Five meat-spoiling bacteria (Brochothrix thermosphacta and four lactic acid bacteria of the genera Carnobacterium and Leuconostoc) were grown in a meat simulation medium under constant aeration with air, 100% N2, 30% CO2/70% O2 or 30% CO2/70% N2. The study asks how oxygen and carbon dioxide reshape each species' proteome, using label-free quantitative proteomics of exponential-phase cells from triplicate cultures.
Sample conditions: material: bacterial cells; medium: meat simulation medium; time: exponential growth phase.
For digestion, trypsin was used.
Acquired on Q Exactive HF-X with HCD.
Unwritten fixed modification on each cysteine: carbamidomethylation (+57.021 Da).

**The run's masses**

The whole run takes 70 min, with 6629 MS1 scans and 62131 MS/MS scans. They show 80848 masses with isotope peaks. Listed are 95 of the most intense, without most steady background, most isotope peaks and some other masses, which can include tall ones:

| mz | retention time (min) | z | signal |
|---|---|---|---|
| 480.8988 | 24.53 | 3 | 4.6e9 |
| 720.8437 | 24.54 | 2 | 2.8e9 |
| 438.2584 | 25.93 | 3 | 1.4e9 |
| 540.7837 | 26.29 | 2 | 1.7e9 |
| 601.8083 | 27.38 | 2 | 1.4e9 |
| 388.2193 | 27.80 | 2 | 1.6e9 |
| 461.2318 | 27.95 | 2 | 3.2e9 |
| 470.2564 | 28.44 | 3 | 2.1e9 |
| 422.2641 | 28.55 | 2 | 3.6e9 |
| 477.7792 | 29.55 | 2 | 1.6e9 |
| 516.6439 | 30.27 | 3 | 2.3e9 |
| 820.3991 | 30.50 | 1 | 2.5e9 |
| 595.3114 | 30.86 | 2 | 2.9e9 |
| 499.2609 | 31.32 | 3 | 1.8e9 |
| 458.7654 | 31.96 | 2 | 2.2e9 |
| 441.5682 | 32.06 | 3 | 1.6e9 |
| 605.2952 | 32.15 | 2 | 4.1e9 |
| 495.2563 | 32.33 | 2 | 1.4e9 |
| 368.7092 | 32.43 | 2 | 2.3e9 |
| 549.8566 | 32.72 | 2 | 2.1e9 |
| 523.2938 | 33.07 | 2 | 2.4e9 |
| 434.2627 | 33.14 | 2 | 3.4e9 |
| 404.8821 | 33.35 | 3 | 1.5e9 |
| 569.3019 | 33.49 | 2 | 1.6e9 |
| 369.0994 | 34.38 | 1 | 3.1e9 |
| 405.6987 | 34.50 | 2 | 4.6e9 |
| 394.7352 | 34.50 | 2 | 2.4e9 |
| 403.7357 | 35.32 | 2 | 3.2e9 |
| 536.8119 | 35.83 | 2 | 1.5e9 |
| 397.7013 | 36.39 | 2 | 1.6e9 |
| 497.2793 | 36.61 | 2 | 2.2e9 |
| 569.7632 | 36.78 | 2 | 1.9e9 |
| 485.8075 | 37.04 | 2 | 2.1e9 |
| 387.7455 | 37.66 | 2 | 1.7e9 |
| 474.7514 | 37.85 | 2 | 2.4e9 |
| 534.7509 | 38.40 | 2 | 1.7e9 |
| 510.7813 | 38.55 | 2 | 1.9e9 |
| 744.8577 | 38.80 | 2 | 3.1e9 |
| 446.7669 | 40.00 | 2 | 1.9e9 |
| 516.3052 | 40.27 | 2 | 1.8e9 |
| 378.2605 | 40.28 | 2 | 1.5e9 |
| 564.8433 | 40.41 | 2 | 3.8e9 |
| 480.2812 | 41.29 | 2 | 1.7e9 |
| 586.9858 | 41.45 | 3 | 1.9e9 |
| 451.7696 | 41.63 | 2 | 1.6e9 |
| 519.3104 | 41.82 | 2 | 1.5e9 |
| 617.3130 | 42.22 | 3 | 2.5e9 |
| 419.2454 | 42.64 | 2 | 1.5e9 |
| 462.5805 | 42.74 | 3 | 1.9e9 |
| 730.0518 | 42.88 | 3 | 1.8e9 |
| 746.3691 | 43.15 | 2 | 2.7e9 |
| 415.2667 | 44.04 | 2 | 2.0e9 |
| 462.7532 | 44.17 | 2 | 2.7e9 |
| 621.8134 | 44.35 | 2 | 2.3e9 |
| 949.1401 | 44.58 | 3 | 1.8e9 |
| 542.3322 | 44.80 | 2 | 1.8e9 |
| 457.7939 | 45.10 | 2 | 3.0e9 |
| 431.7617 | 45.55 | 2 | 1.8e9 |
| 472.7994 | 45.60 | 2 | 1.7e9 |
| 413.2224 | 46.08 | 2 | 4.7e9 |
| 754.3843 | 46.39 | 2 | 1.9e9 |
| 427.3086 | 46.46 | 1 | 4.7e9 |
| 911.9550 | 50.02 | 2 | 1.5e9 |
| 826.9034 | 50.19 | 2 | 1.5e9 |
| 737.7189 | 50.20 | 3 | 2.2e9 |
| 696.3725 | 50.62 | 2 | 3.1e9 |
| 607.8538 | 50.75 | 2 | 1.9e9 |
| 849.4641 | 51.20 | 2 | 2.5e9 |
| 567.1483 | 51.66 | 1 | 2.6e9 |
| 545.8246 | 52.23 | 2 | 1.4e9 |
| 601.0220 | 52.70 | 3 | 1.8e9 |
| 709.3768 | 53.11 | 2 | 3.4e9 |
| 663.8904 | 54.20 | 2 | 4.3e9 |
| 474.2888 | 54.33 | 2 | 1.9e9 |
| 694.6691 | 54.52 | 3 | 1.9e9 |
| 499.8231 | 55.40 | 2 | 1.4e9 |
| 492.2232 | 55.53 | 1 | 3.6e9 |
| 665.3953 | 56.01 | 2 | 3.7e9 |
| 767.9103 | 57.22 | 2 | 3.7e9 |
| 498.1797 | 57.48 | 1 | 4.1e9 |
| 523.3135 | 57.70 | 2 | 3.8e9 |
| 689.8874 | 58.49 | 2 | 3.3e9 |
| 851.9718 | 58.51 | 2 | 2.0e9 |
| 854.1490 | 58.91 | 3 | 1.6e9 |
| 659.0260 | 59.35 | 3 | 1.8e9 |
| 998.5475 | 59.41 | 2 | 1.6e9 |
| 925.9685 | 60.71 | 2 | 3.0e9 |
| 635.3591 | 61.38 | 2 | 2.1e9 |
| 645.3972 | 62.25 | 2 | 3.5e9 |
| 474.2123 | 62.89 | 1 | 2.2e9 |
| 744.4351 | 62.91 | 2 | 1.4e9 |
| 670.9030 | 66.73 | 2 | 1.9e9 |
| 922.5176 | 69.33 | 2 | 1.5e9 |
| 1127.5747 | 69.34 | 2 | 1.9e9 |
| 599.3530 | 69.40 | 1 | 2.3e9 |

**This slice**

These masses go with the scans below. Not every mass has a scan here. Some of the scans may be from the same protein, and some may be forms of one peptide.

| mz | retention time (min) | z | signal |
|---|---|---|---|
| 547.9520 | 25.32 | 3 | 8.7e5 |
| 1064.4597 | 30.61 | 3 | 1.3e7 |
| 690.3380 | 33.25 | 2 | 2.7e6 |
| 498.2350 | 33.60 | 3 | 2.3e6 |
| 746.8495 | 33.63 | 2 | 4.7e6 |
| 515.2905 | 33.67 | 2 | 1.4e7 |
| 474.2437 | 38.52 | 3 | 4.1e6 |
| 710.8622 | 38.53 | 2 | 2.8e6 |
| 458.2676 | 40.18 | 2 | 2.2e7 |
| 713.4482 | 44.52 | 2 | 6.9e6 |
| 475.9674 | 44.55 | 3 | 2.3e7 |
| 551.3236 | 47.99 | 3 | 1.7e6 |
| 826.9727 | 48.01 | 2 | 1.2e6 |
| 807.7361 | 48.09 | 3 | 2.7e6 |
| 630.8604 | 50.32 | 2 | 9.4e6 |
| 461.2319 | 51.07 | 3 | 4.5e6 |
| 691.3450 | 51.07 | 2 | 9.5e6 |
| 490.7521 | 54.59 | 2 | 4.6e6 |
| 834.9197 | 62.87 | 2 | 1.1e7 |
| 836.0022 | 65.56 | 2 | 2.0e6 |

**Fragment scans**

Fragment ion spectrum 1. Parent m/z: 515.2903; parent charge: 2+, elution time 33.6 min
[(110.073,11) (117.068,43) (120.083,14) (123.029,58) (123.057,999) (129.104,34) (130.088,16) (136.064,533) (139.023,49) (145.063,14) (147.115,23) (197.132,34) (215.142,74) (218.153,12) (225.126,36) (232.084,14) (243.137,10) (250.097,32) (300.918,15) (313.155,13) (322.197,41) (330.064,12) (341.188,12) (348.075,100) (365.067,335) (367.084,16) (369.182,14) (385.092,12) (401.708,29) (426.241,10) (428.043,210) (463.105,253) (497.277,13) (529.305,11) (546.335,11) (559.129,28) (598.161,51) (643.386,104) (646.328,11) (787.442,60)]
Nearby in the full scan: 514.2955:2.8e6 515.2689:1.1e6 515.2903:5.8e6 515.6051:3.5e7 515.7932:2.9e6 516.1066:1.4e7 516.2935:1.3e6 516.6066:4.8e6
Fragment matches:
147.115 → y1 +K
218.153 → y2 +A
546.335 → y5 +SQI
643.386 → y6 +P
322.197 → y6++
787.442 → y8 +GS
243.137 → b2 +EL
129.104 → y1-H2O
130.088 → y1-NH3
529.305 → y5-NH3
225.126 → b2-H2O
369.182 → b4-H2O
215.142 → a2
Suggested sequence: ELGSPSQIAK
Posterior probability: 90%

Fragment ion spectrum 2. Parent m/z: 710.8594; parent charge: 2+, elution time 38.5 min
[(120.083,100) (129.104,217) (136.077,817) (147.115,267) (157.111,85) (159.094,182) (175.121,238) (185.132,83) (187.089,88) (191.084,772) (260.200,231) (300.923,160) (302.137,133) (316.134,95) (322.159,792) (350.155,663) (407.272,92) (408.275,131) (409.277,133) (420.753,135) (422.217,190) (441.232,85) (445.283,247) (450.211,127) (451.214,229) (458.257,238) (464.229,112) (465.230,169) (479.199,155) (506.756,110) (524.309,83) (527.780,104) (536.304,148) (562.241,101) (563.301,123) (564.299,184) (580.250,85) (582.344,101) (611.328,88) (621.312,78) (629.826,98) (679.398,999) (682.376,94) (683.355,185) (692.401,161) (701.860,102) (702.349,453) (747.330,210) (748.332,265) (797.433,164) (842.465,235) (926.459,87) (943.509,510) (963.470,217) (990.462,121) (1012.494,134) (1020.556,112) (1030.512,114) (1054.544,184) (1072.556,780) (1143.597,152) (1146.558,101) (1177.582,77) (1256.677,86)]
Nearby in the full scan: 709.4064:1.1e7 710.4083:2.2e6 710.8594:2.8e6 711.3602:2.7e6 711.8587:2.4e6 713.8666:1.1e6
Fragment matches:
175.121 → y1 +R
458.257 → y3 +PW
1177.582 → y10
963.470 → b9
441.232 → y3-NH3
701.860 → p-H2O++
702.349 → p-NH3++
136.077 → Imm-Y
159.094 → Imm-W
Suggested sequence: RSPSSVGYEPWR
Posterior probability: 80%

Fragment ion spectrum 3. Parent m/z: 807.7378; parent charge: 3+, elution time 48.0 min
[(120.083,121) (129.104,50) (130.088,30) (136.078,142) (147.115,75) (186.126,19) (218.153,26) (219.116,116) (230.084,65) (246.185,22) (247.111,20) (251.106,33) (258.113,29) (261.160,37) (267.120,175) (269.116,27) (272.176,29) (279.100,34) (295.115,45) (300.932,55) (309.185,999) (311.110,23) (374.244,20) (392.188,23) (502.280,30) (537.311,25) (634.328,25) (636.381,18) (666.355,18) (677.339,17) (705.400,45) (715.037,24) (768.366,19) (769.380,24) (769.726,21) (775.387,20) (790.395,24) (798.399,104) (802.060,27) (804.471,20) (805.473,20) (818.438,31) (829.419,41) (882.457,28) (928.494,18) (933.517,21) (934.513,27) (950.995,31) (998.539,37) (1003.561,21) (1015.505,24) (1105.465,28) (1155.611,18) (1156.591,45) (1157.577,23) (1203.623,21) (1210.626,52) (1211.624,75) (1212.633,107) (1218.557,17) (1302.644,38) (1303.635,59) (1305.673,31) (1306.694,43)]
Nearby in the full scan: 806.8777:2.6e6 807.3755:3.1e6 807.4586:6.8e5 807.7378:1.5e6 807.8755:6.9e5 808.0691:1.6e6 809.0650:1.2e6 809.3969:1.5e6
Fragment matches:
147.115 → y1 +K
218.153 → y2 +A
818.438 → y7
1003.561 → y9 +GK
502.280 → y9++
1203.623 → y11 +AE
882.457 → y16++
950.995 → y17++ +H
1015.505 → y18++ +E
677.339 → y18+++
715.037 → y19+++ +L
279.100 → b2 +DY
392.188 → b3 +L
1105.465 → b9
1218.557 → b10 +L
129.104 → y1-H2O
130.088 → y1-NH3
251.106 → a2
802.060 → p-NH3+++
258.113 → int. AEG
120.083 → Imm-F
136.078 → Imm-Y
Suggested sequence: DYLEHFENGLAEGKTEEQIAK
Posterior probability: 90%

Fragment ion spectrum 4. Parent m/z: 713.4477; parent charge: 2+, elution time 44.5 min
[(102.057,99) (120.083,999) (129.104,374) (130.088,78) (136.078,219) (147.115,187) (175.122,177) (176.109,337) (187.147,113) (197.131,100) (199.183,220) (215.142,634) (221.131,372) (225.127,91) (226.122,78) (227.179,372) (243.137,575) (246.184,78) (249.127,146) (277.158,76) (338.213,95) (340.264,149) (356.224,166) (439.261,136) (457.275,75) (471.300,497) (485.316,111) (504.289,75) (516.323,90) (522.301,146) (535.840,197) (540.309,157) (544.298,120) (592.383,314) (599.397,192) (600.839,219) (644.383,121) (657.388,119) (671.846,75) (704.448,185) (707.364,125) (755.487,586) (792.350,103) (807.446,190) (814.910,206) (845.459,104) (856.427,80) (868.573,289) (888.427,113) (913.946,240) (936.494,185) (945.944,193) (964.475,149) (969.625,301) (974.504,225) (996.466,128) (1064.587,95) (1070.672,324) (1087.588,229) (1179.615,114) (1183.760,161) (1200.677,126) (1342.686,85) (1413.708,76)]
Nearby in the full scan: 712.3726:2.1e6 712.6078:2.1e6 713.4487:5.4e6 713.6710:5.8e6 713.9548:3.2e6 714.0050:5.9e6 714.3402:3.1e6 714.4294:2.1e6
Fragment matches:
147.115 → y1 +K
246.184 → y2 +V
471.300 → y4 +PQ
599.397 → y5 +K
755.487 → y7 +GV
868.573 → y8 +L
969.625 → y9 +T
485.316 → y9++
1070.672 → y10 +T
535.840 → y10++
1183.760 → y11 +L
592.383 → y11++
243.137 → b2 +EI
356.224 → b3 +L
457.275 → b4 +T
129.104 → y1-H2O
130.088 → y1-NH3
225.127 → b2-H2O
338.213 → b3-H2O
439.261 → b4-H2O
540.309 → b5-H2O
102.057 → a1
215.142 → a2
704.448 → p-H2O++
226.122 → int. PQ
Suggested sequence: EILTTLGVKPQVK
Posterior probability: 99%
Looks chimeric with: ILIIEDEKNLAR (2+, m/z 713.93): y1 175.122, b2 227.179, b3 340.264, y7 845.459, y8 974.504, y9 1087.588, y10 1200.677

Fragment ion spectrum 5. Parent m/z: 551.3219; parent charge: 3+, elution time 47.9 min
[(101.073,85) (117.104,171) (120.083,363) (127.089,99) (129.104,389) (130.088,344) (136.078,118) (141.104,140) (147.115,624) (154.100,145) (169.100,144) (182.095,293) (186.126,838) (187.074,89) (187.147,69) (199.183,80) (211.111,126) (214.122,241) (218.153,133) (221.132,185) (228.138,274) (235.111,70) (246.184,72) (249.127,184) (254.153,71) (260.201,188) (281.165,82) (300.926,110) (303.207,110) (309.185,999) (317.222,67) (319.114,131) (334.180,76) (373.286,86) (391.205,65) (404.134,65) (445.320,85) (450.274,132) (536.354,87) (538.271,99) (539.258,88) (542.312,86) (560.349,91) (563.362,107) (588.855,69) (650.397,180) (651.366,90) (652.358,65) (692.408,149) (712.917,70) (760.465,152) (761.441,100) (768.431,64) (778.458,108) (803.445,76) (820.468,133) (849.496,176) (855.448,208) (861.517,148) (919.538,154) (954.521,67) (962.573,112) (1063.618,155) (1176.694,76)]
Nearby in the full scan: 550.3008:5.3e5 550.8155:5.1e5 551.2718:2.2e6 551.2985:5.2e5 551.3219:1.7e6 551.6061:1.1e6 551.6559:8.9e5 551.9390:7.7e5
Fragment matches:
147.115 → y1 +K
445.320 → y4 +GIK
560.349 → y5 +D
760.465 → y7 +SL
861.517 → y8 +T
962.573 → y9 +T
1063.618 → y10 +T
1176.694 → y11 +L
588.855 → y11++
712.917 → y13++ +TF
228.138 → b2 +VQ
129.104 → y1-H2O
130.088 → y1-NH3
768.431 → y14-NH3++
211.111 → b2-NH3
101.073 → Imm-Q
120.083 → Imm-F
Suggested sequence: VQTFLTTTSLDGIKK
Posterior probability: 99%

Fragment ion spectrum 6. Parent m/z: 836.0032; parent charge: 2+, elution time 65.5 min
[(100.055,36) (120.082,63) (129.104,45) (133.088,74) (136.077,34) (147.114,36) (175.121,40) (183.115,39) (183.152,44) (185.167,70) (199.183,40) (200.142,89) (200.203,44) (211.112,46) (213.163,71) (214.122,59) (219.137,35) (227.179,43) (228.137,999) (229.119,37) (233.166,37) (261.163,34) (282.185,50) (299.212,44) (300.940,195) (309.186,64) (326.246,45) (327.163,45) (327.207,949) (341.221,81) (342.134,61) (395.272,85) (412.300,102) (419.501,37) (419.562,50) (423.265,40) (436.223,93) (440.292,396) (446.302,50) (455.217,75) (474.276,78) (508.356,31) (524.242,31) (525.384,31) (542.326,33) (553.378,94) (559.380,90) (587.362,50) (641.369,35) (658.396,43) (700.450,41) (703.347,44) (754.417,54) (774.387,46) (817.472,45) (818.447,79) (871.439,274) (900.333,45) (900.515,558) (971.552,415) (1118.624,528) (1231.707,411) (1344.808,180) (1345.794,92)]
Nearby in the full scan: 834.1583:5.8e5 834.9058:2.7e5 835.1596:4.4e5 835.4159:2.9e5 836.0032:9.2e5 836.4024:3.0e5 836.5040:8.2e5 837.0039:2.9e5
Fragment matches:
147.114 → y1 +K
446.302 → y4 +SLV
900.515 → y8
971.552 → y9 +A
1118.624 → y10 +F
1231.707 → y11 +L
228.137 → b2 +LN
327.207 → b3 +V
440.292 → b4 +I
553.378 → b5 +L
700.450 → b6 +F
129.104 → y1-H2O
211.112 → b2-NH3
423.265 → b4-NH3
200.142 → a2
299.212 → a3
412.300 → a4
525.384 → a5
185.167 → int. VI-CO
199.183 → int. IL-CO
213.163 → int. VI
214.122 → int. NV
227.179 → int. IL
229.119 → int. DL
233.166 → int. LF-CO
261.163 → int. LF
326.246 → int. VIL
342.134 → int. PED
455.217 → int. PEDL
120.082 → Imm-F
Suggested sequence: LNVILFAPEDLSLVK
Posterior probability: 99%

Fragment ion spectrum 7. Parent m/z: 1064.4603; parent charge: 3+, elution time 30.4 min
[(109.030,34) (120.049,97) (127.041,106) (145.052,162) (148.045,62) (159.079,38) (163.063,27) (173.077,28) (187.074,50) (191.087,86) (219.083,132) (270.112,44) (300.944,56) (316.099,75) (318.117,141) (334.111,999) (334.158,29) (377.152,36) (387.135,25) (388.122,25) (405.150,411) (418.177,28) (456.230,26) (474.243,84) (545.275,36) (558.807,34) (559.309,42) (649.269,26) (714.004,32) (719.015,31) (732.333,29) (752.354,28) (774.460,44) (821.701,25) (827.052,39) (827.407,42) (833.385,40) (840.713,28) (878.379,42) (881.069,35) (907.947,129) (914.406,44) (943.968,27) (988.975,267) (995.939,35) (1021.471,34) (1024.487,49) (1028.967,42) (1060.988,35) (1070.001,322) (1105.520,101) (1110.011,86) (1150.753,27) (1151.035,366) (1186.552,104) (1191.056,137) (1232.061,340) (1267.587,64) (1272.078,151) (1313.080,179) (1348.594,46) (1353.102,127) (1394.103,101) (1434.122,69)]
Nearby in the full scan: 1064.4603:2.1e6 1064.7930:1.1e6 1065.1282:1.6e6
Fragment matches: none made
Suggested sequence: unassigned

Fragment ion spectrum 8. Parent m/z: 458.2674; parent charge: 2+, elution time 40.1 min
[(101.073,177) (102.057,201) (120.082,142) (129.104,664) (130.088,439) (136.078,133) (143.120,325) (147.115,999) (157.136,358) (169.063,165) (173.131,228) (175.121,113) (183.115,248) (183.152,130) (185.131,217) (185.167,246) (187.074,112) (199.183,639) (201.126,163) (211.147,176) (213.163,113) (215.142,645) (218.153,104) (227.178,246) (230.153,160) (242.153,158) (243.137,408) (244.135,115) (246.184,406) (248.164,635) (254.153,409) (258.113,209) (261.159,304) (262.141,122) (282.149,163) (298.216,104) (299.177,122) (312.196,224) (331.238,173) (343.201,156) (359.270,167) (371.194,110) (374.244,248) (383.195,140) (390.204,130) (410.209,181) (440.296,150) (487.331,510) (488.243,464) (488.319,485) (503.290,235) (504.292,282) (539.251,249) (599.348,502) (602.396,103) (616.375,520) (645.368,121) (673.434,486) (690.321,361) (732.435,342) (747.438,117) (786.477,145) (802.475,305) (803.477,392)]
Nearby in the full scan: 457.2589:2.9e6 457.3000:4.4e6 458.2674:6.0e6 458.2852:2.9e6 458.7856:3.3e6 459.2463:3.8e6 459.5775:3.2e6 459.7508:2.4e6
Fragment matches:
147.115 → y1 +K
261.159 → y2 +N
374.244 → y3 +I
503.290 → y4 +E
616.375 → y5 +L
786.477 → y7 +IG
243.137 → b2 +EI
129.104 → y1-H2O
130.088 → y1-NH3
244.135 → y2-NH3
599.348 → y5-NH3
282.149 → b3-H2O
102.057 → a1
215.142 → a2
Suggested sequence: EIGLEINK
Posterior probability: 70%
Not ruled out: LAVEEINK - 25%
Looks chimeric with: IEASAIIAK (2+, m/z 458.29): y2 218.153, y3 331.238, y6 602.396, y7 673.434, y8 802.475

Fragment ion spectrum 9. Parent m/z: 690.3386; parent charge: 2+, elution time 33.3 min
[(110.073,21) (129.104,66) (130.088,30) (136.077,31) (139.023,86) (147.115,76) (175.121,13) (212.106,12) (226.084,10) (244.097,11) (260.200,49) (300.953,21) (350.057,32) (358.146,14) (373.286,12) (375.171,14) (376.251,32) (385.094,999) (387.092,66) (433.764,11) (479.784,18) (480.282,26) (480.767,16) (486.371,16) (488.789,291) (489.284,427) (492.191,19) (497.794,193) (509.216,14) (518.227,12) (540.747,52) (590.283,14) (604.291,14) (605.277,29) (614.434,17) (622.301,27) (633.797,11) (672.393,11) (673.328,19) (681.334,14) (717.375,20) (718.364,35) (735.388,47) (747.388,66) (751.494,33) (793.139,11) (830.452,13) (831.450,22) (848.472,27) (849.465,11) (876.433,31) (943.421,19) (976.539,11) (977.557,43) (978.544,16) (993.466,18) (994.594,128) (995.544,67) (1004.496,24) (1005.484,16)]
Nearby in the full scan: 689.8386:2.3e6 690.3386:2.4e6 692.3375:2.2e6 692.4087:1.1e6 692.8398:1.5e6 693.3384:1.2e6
Fragment matches:
175.121 → y1 +R
747.388 → y6
876.433 → y7 +E
1004.496 → y8 +Q
212.106 → b2 +NP
375.171 → b3 +Y
358.146 → b3-NH3
136.077 → Imm-Y
Suggested sequence: NPYQEPSYQPR as its M+1 isotope
Posterior probability: 45%

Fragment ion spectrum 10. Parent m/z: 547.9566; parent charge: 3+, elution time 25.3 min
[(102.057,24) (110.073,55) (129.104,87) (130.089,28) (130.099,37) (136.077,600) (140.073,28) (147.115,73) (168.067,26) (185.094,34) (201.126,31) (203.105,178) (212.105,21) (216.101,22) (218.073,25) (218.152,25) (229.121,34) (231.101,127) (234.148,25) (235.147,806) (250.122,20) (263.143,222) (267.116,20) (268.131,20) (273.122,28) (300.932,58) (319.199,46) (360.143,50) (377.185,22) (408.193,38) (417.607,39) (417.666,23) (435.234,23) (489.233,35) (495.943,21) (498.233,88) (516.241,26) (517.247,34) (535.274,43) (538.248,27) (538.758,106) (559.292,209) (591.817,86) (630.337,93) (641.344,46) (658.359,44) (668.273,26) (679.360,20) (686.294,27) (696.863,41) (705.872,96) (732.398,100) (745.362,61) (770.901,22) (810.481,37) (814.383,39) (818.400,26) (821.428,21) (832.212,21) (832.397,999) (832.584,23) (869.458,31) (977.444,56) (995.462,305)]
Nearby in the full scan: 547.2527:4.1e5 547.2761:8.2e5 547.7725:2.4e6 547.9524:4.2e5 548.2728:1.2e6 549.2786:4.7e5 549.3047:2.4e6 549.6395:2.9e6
Fragment matches: none made
Suggested sequence: unknown

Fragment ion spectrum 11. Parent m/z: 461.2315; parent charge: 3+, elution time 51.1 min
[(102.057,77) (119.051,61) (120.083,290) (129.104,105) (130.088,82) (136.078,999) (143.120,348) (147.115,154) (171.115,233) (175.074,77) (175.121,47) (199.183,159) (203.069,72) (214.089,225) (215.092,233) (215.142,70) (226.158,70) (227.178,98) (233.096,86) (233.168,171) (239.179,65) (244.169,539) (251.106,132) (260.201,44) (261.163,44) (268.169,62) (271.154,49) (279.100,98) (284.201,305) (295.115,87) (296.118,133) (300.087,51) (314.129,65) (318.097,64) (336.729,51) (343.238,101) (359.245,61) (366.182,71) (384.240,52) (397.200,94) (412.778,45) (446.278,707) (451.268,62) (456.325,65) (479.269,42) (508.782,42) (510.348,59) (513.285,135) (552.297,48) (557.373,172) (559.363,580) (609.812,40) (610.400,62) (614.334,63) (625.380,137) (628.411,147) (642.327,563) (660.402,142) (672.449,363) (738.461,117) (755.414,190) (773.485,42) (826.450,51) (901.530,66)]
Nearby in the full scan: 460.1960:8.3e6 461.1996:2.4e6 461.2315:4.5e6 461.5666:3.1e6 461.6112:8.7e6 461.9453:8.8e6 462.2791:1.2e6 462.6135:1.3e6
Fragment matches:
147.115 → y1 +K
260.201 → y2 +L
510.348 → y4 +HL
625.380 → y5 +D
738.461 → y6 +I
901.530 → y7 +Y
451.268 → y7++
508.782 → y8++ +D
552.297 → y9++ +S
609.812 → y10++ +D
279.100 → b2 +YD
129.104 → y1-H2O
130.088 → y1-NH3
251.106 → a2
136.078 → Imm-Y
Suggested sequence: YDSDYIDHLLK
Posterior probability: 99%

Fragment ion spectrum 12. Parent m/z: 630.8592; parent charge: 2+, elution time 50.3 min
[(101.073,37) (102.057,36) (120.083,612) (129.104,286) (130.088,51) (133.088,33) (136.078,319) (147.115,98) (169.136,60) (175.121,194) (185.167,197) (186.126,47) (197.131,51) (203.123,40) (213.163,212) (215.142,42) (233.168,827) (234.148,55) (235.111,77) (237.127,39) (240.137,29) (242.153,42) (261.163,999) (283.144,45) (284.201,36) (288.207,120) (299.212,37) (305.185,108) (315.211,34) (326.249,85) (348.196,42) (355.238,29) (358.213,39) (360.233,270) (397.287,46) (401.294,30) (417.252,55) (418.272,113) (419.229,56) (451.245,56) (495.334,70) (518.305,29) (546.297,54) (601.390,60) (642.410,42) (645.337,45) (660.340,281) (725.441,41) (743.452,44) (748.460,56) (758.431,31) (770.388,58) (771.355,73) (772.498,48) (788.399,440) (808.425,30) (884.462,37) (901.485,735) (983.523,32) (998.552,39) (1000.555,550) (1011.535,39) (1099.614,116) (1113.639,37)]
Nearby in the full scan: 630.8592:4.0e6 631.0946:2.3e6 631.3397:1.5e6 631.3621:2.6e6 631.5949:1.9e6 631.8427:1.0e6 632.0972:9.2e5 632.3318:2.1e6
Fragment matches:
175.121 → y1 +R
288.207 → y2 +I
417.252 → y3 +E
546.297 → y4 +E
660.340 → y5 +N
788.399 → y6 +Q
901.485 → y7 +L
451.245 → y7++
1000.555 → y8 +V
1113.639 → y9 +L
261.163 → b2 +FL
360.233 → b3 +V
770.388 → y6-H2O
884.462 → y7-NH3
983.523 → y8-NH3
233.168 → a2
185.167 → int. LV-CO
213.163 → int. LV
242.153 → int. LQ
326.249 → int. LVL
101.073 → Imm-Q
102.057 → Imm-E
120.083 → Imm-F
Suggested sequence: FLVLQNEEIR
Posterior probability: 99%
Looks chimeric with: KGIPVFTYSEDGKPVTNLEEAVK (4+, m/z 631.09): y1 147.115, b2 186.126, b3 299.212, b5 495.334, b6 642.410, b7 743.452, y10 1099.614

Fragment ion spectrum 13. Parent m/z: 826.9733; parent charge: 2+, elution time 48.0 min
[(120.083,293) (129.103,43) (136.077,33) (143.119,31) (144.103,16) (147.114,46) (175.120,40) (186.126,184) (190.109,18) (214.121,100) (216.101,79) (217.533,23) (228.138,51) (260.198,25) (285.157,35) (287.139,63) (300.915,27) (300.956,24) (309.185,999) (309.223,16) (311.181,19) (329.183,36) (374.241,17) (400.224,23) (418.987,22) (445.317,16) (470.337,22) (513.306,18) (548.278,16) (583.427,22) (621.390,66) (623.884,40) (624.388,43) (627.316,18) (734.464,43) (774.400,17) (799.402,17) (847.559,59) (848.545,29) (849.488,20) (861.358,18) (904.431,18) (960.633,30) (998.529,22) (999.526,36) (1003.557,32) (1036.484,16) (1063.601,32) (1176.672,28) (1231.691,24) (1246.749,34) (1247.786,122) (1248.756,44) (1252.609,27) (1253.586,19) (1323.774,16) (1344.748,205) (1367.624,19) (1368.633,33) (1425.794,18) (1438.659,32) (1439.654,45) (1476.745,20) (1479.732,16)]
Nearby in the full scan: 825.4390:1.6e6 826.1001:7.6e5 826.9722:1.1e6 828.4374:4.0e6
Fragment matches:
147.114 → y1 +K
445.317 → y4 +GIK
1063.601 → y10
1176.672 → y11 +L
1323.774 → y12 +F
228.138 → b2 +VQ
329.183 → b3 +T
129.103 → y1-H2O
774.400 → b7-NH3
120.083 → Imm-F
Suggested sequence: VQTFLTTTSLDGIKK as its M+1 isotope
Posterior probability: 60%

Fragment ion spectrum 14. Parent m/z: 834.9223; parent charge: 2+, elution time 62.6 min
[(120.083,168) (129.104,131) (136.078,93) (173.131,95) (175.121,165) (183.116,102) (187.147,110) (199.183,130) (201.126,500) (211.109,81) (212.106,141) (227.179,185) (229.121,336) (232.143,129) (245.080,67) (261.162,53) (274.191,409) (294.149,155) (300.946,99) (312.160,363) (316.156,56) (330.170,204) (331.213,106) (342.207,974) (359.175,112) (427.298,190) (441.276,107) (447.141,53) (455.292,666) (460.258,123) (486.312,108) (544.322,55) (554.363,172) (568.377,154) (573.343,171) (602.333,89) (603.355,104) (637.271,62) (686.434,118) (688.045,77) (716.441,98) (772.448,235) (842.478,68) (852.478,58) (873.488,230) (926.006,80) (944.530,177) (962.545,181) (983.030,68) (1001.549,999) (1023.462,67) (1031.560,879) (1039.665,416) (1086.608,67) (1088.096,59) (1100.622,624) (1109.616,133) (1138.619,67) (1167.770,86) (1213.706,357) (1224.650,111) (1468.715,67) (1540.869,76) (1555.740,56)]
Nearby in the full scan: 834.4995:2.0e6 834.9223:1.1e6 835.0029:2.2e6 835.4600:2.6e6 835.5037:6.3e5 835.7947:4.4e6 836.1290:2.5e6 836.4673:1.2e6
Fragment matches:
175.121 → y1 +R
232.143 → y2 +G
331.213 → y3 +V
460.258 → y4 +E
573.343 → y5 +L
686.434 → y6 +I
962.545 → y8 +EF
1109.616 → y9 +F
1224.650 → y10 +D
1468.715 → y12 +DE
1555.740 → y13 +S
201.126 → b2 +IS
316.156 → b3 +D
944.530 → y8-H2O
183.116 → b2-H2O
173.131 → a2
120.083 → Imm-F
Suggested sequence: ISDEDFEFILEVGR
Posterior probability: 99%

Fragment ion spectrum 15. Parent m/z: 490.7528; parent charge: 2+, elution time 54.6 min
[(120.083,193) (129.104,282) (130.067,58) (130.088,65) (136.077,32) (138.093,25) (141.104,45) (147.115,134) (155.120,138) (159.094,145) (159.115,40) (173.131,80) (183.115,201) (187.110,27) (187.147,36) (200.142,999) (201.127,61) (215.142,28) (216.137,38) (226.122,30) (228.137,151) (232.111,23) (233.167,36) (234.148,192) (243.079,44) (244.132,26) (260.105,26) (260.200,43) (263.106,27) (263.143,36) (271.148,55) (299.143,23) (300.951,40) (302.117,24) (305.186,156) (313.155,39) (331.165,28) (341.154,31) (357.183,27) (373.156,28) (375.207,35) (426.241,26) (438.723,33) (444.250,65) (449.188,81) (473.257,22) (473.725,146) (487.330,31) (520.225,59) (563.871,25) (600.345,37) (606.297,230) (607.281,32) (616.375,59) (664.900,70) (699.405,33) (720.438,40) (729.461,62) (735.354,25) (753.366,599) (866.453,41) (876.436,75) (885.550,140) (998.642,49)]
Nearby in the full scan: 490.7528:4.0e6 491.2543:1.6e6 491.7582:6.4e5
Fragment matches:
147.115 → y1 +K
234.148 → y2 +S
305.186 → y3 +A
606.297 → y5 +DW
753.366 → y6 +F
866.453 → y7 +L
228.137 → b2 +NL
375.207 → b3 +F
129.104 → y1-H2O
130.088 → y1-NH3
216.137 → y2-H2O
473.257 → y4-H2O
735.354 → y6-H2O
200.142 → a2
263.106 → int. FD
302.117 → int. DW
373.156 → int. DWA
449.188 → int. FDW
520.225 → int. FDWA
120.083 → Imm-F
159.094 → Imm-W
Suggested sequence: NLFDWASK
Posterior probability: 90%

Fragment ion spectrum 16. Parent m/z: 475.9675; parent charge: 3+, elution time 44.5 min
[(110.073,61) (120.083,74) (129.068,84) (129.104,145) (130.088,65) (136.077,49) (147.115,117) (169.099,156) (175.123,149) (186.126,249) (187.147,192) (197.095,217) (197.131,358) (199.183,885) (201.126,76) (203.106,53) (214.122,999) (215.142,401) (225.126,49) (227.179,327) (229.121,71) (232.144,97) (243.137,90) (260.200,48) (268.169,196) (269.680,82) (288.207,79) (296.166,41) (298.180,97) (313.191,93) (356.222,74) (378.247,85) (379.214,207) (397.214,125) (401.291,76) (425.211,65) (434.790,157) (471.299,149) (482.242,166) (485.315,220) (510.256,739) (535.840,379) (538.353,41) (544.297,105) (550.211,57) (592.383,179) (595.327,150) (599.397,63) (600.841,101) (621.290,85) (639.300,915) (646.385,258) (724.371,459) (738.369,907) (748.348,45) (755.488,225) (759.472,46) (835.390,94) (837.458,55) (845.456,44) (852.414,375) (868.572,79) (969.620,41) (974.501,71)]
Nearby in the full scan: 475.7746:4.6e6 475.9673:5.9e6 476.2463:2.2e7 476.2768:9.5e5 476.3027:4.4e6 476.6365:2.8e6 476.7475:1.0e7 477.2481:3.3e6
The same neutral mass as scan 4, at another charge and at about the same time. Recurring here: scan 4's y4, y5, y7, y8, y9, y9++, y10++ and y11++.
Fragment matches:
147.115 → y1 +K
471.299 → y4 +PQV
599.397 → y5 +K
755.488 → y7 +GV
378.247 → y7++
868.572 → y8 +L
434.790 → y8++
969.620 → y9 +T
485.315 → y9++
535.840 → y10++ +T
592.383 → y11++ +L
243.137 → b2 +EI
356.222 → b3 +L
129.104 → y1-H2O
130.088 → y1-NH3
225.126 → b2-H2O
215.142 → a2
Suggested sequence: EILTTLGVKPQVK
Posterior probability: 99%
Looks chimeric with: VNVEMFGR (2+, m/z 476.25): y1 175.123, b2 214.122, y2 232.144, b3 313.191, y3 379.214, y4 510.256, y5 639.300, y6 738.369, y7 852.414

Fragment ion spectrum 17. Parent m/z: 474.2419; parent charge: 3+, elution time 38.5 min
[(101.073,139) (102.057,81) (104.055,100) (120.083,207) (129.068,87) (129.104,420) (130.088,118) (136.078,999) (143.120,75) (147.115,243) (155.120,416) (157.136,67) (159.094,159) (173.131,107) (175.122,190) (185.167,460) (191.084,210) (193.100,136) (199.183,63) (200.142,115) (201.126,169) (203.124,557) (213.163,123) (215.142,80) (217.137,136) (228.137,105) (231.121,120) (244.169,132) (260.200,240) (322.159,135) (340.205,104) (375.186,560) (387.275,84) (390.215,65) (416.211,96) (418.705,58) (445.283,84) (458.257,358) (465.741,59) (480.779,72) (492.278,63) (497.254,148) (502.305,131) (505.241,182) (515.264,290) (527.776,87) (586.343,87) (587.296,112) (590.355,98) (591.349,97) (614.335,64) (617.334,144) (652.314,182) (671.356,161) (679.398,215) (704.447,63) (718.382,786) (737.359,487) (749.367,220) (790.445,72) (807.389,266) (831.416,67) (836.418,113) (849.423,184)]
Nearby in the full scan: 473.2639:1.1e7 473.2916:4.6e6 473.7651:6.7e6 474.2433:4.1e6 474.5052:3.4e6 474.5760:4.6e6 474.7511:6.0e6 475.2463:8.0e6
Fragment matches:
175.122 → y1 +R
458.257 → y3 +PW
587.296 → y4 +E
807.389 → y6 +GY
515.264 → b5
614.335 → b6 +V
671.356 → b7 +G
497.254 → b5-H2O
102.057 → Imm-E
136.078 → Imm-Y
159.094 → Imm-W
Suggested sequence: RSPSSVGYEPWR
Posterior probability: 99%
Looks chimeric with: VMTDDVIR (2+, m/z 474.75): b2 231.121, y3 387.275, y4 502.305, y5 617.334, y6 718.382, y7 849.423

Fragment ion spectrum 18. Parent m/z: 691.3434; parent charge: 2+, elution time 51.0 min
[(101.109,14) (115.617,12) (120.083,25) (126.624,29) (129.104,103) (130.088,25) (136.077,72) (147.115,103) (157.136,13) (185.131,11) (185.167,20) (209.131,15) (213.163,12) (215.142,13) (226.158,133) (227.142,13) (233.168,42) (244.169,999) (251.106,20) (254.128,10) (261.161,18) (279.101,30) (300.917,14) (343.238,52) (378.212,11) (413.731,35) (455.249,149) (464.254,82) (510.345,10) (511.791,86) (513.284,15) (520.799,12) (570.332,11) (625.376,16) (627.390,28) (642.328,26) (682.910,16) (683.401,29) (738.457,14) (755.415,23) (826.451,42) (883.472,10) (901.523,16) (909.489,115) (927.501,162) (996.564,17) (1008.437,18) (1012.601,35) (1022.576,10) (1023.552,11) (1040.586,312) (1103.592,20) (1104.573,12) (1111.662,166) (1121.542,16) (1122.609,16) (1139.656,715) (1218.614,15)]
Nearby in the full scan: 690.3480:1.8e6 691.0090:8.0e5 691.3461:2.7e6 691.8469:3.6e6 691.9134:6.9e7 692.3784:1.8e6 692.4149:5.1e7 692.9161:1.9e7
The same neutral mass as scan 11, at another charge and at about the same time. The peaks in common include that scan's b2, y1, y4, y5, y6 and y7.
Fragment matches:
147.115 → y1 +K
510.345 → y4 +HLL
625.376 → y5 +D
738.457 → y6 +I
901.523 → y7 +Y
1103.592 → y9 +SD
1218.614 → y10 +D
279.101 → b2 +YD
129.104 → y1-H2O
130.088 → y1-NH3
251.106 → a2
101.109 → Imm-K
136.077 → Imm-Y
Suggested sequence: YDSDYIDHLLK
Posterior probability: 90%

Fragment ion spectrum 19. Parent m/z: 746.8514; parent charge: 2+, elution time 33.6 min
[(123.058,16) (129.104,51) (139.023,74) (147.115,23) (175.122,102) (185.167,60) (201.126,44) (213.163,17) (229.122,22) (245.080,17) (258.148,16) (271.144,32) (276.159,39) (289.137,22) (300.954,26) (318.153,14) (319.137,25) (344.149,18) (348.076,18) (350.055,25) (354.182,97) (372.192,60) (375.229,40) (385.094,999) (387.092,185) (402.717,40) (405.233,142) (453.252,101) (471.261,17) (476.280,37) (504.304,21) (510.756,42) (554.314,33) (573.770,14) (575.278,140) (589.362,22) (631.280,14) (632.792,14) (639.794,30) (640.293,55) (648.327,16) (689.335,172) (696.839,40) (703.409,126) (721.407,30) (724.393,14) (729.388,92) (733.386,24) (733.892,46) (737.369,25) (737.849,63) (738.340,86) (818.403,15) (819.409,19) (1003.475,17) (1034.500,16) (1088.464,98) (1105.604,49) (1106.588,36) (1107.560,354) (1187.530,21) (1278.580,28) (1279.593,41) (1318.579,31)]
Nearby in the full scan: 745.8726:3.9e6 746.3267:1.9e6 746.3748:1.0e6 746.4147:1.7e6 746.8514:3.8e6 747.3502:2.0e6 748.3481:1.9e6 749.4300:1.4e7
Fragment matches:
175.122 → y1 +R
405.233 → y3 +VM
648.327 → y5 +QD
402.717 → y6++ +R
510.756 → y8++ +SE
575.278 → y9++ +E
632.792 → y10++ +D
689.335 → y11++ +L
229.122 → b2 +DL
344.149 → b3 +D
1088.464 → b9
1187.530 → b10 +V
1318.579 → b11 +M
289.137 → y2-NH3
1003.475 → y8-NH3
201.126 → a2
737.849 → p-H2O++
738.340 → p-NH3++
Suggested sequence: DLDESERQDVMR
Posterior probability: 99%

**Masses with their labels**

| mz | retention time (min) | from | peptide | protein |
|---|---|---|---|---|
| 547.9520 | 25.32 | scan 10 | no label | - |
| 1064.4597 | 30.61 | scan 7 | no label | - |
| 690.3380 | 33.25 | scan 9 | NPYQEPSYQPR as its M+1 isotope (only a guess) | DUF1700 domain-containing protein (A0AAW9JWM1), if the peptide is right |
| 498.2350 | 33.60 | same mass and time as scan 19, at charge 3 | DLDESERQDVMR | DUF1700 domain-containing protein (A0AAW9JWM1) |
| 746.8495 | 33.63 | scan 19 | DLDESERQDVMR | DUF1700 domain-containing protein (A0AAW9JWM1) |
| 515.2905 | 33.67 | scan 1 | ELGSPSQIAK | DUF1700 domain-containing protein (A0AAW9JWM1) |
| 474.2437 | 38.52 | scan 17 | RSPSSVGYEPWR | NAD(P)H-dependent oxidoreductase (A0AAW9K641) |
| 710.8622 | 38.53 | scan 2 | RSPSSVGYEPWR (uncertain) | NAD(P)H-dependent oxidoreductase (A0AAW9K641), if the peptide is right |
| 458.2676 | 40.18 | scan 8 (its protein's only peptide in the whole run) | EIGLEINK (uncertain) | Uncharacterized protein (A0A1D2LT40), if the peptide is right (rests on one peptide) |
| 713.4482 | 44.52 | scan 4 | EILTTLGVKPQVK | DUF1700 domain-containing protein (A0AAW9JWM1) |
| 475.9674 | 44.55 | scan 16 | EILTTLGVKPQVK | DUF1700 domain-containing protein (A0AAW9JWM1) |
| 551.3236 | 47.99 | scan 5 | VQTFLTTTSLDGIKK | recF |
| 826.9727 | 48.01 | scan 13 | VQTFLTTTSLDGIKK as its M+1 isotope (uncertain) | recF, if the peptide is right |
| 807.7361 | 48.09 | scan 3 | DYLEHFENGLAEGKTEEQIAK | DUF1700 domain-containing protein (A0AAW9JWM1) |
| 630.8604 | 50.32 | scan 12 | FLVLQNEEIR | NAD(P)H-dependent oxidoreductase (A0AAW9K641) |
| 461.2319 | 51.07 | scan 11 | YDSDYIDHLLK | NAD(P)H-dependent oxidoreductase (A0AAW9K641) |
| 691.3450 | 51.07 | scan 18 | YDSDYIDHLLK | NAD(P)H-dependent oxidoreductase (A0AAW9K641) |
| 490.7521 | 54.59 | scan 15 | NLFDWASK | NAD(P)H-dependent oxidoreductase (A0AAW9K641) |
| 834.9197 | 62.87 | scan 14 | ISDEDFEFILEVGR | NAD(P)H-dependent oxidoreductase (A0AAW9K641) |
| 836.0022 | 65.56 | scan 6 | LNVILFAPEDLSLVK | recF |

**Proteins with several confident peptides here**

- Scans 1, 3, 4, 16 and 19: 4 peptides of DUF1700 domain-containing protein (RAK27_15335, A0AAW9JWM1). These scans cover residues 16-71 of its 214 residues. Scan 9 may belong here too.
- Scans 5 and 6: 2 peptides of DNA replication and repair protein RecF (recF, A0A2R8A4S7). These scans cover residues 111-125 and 338-352 of its 373 residues. Scan 13 may belong here too.
- Scans 11, 12, 14, 15, 17 and 18: 5 peptides of NAD(P)H-dependent oxidoreductase (RAK27_10800, A0AAW9K641). These scans cover residues 29-64, 95-105 and 138-145 of its 223 residues. Scan 2 may belong here too.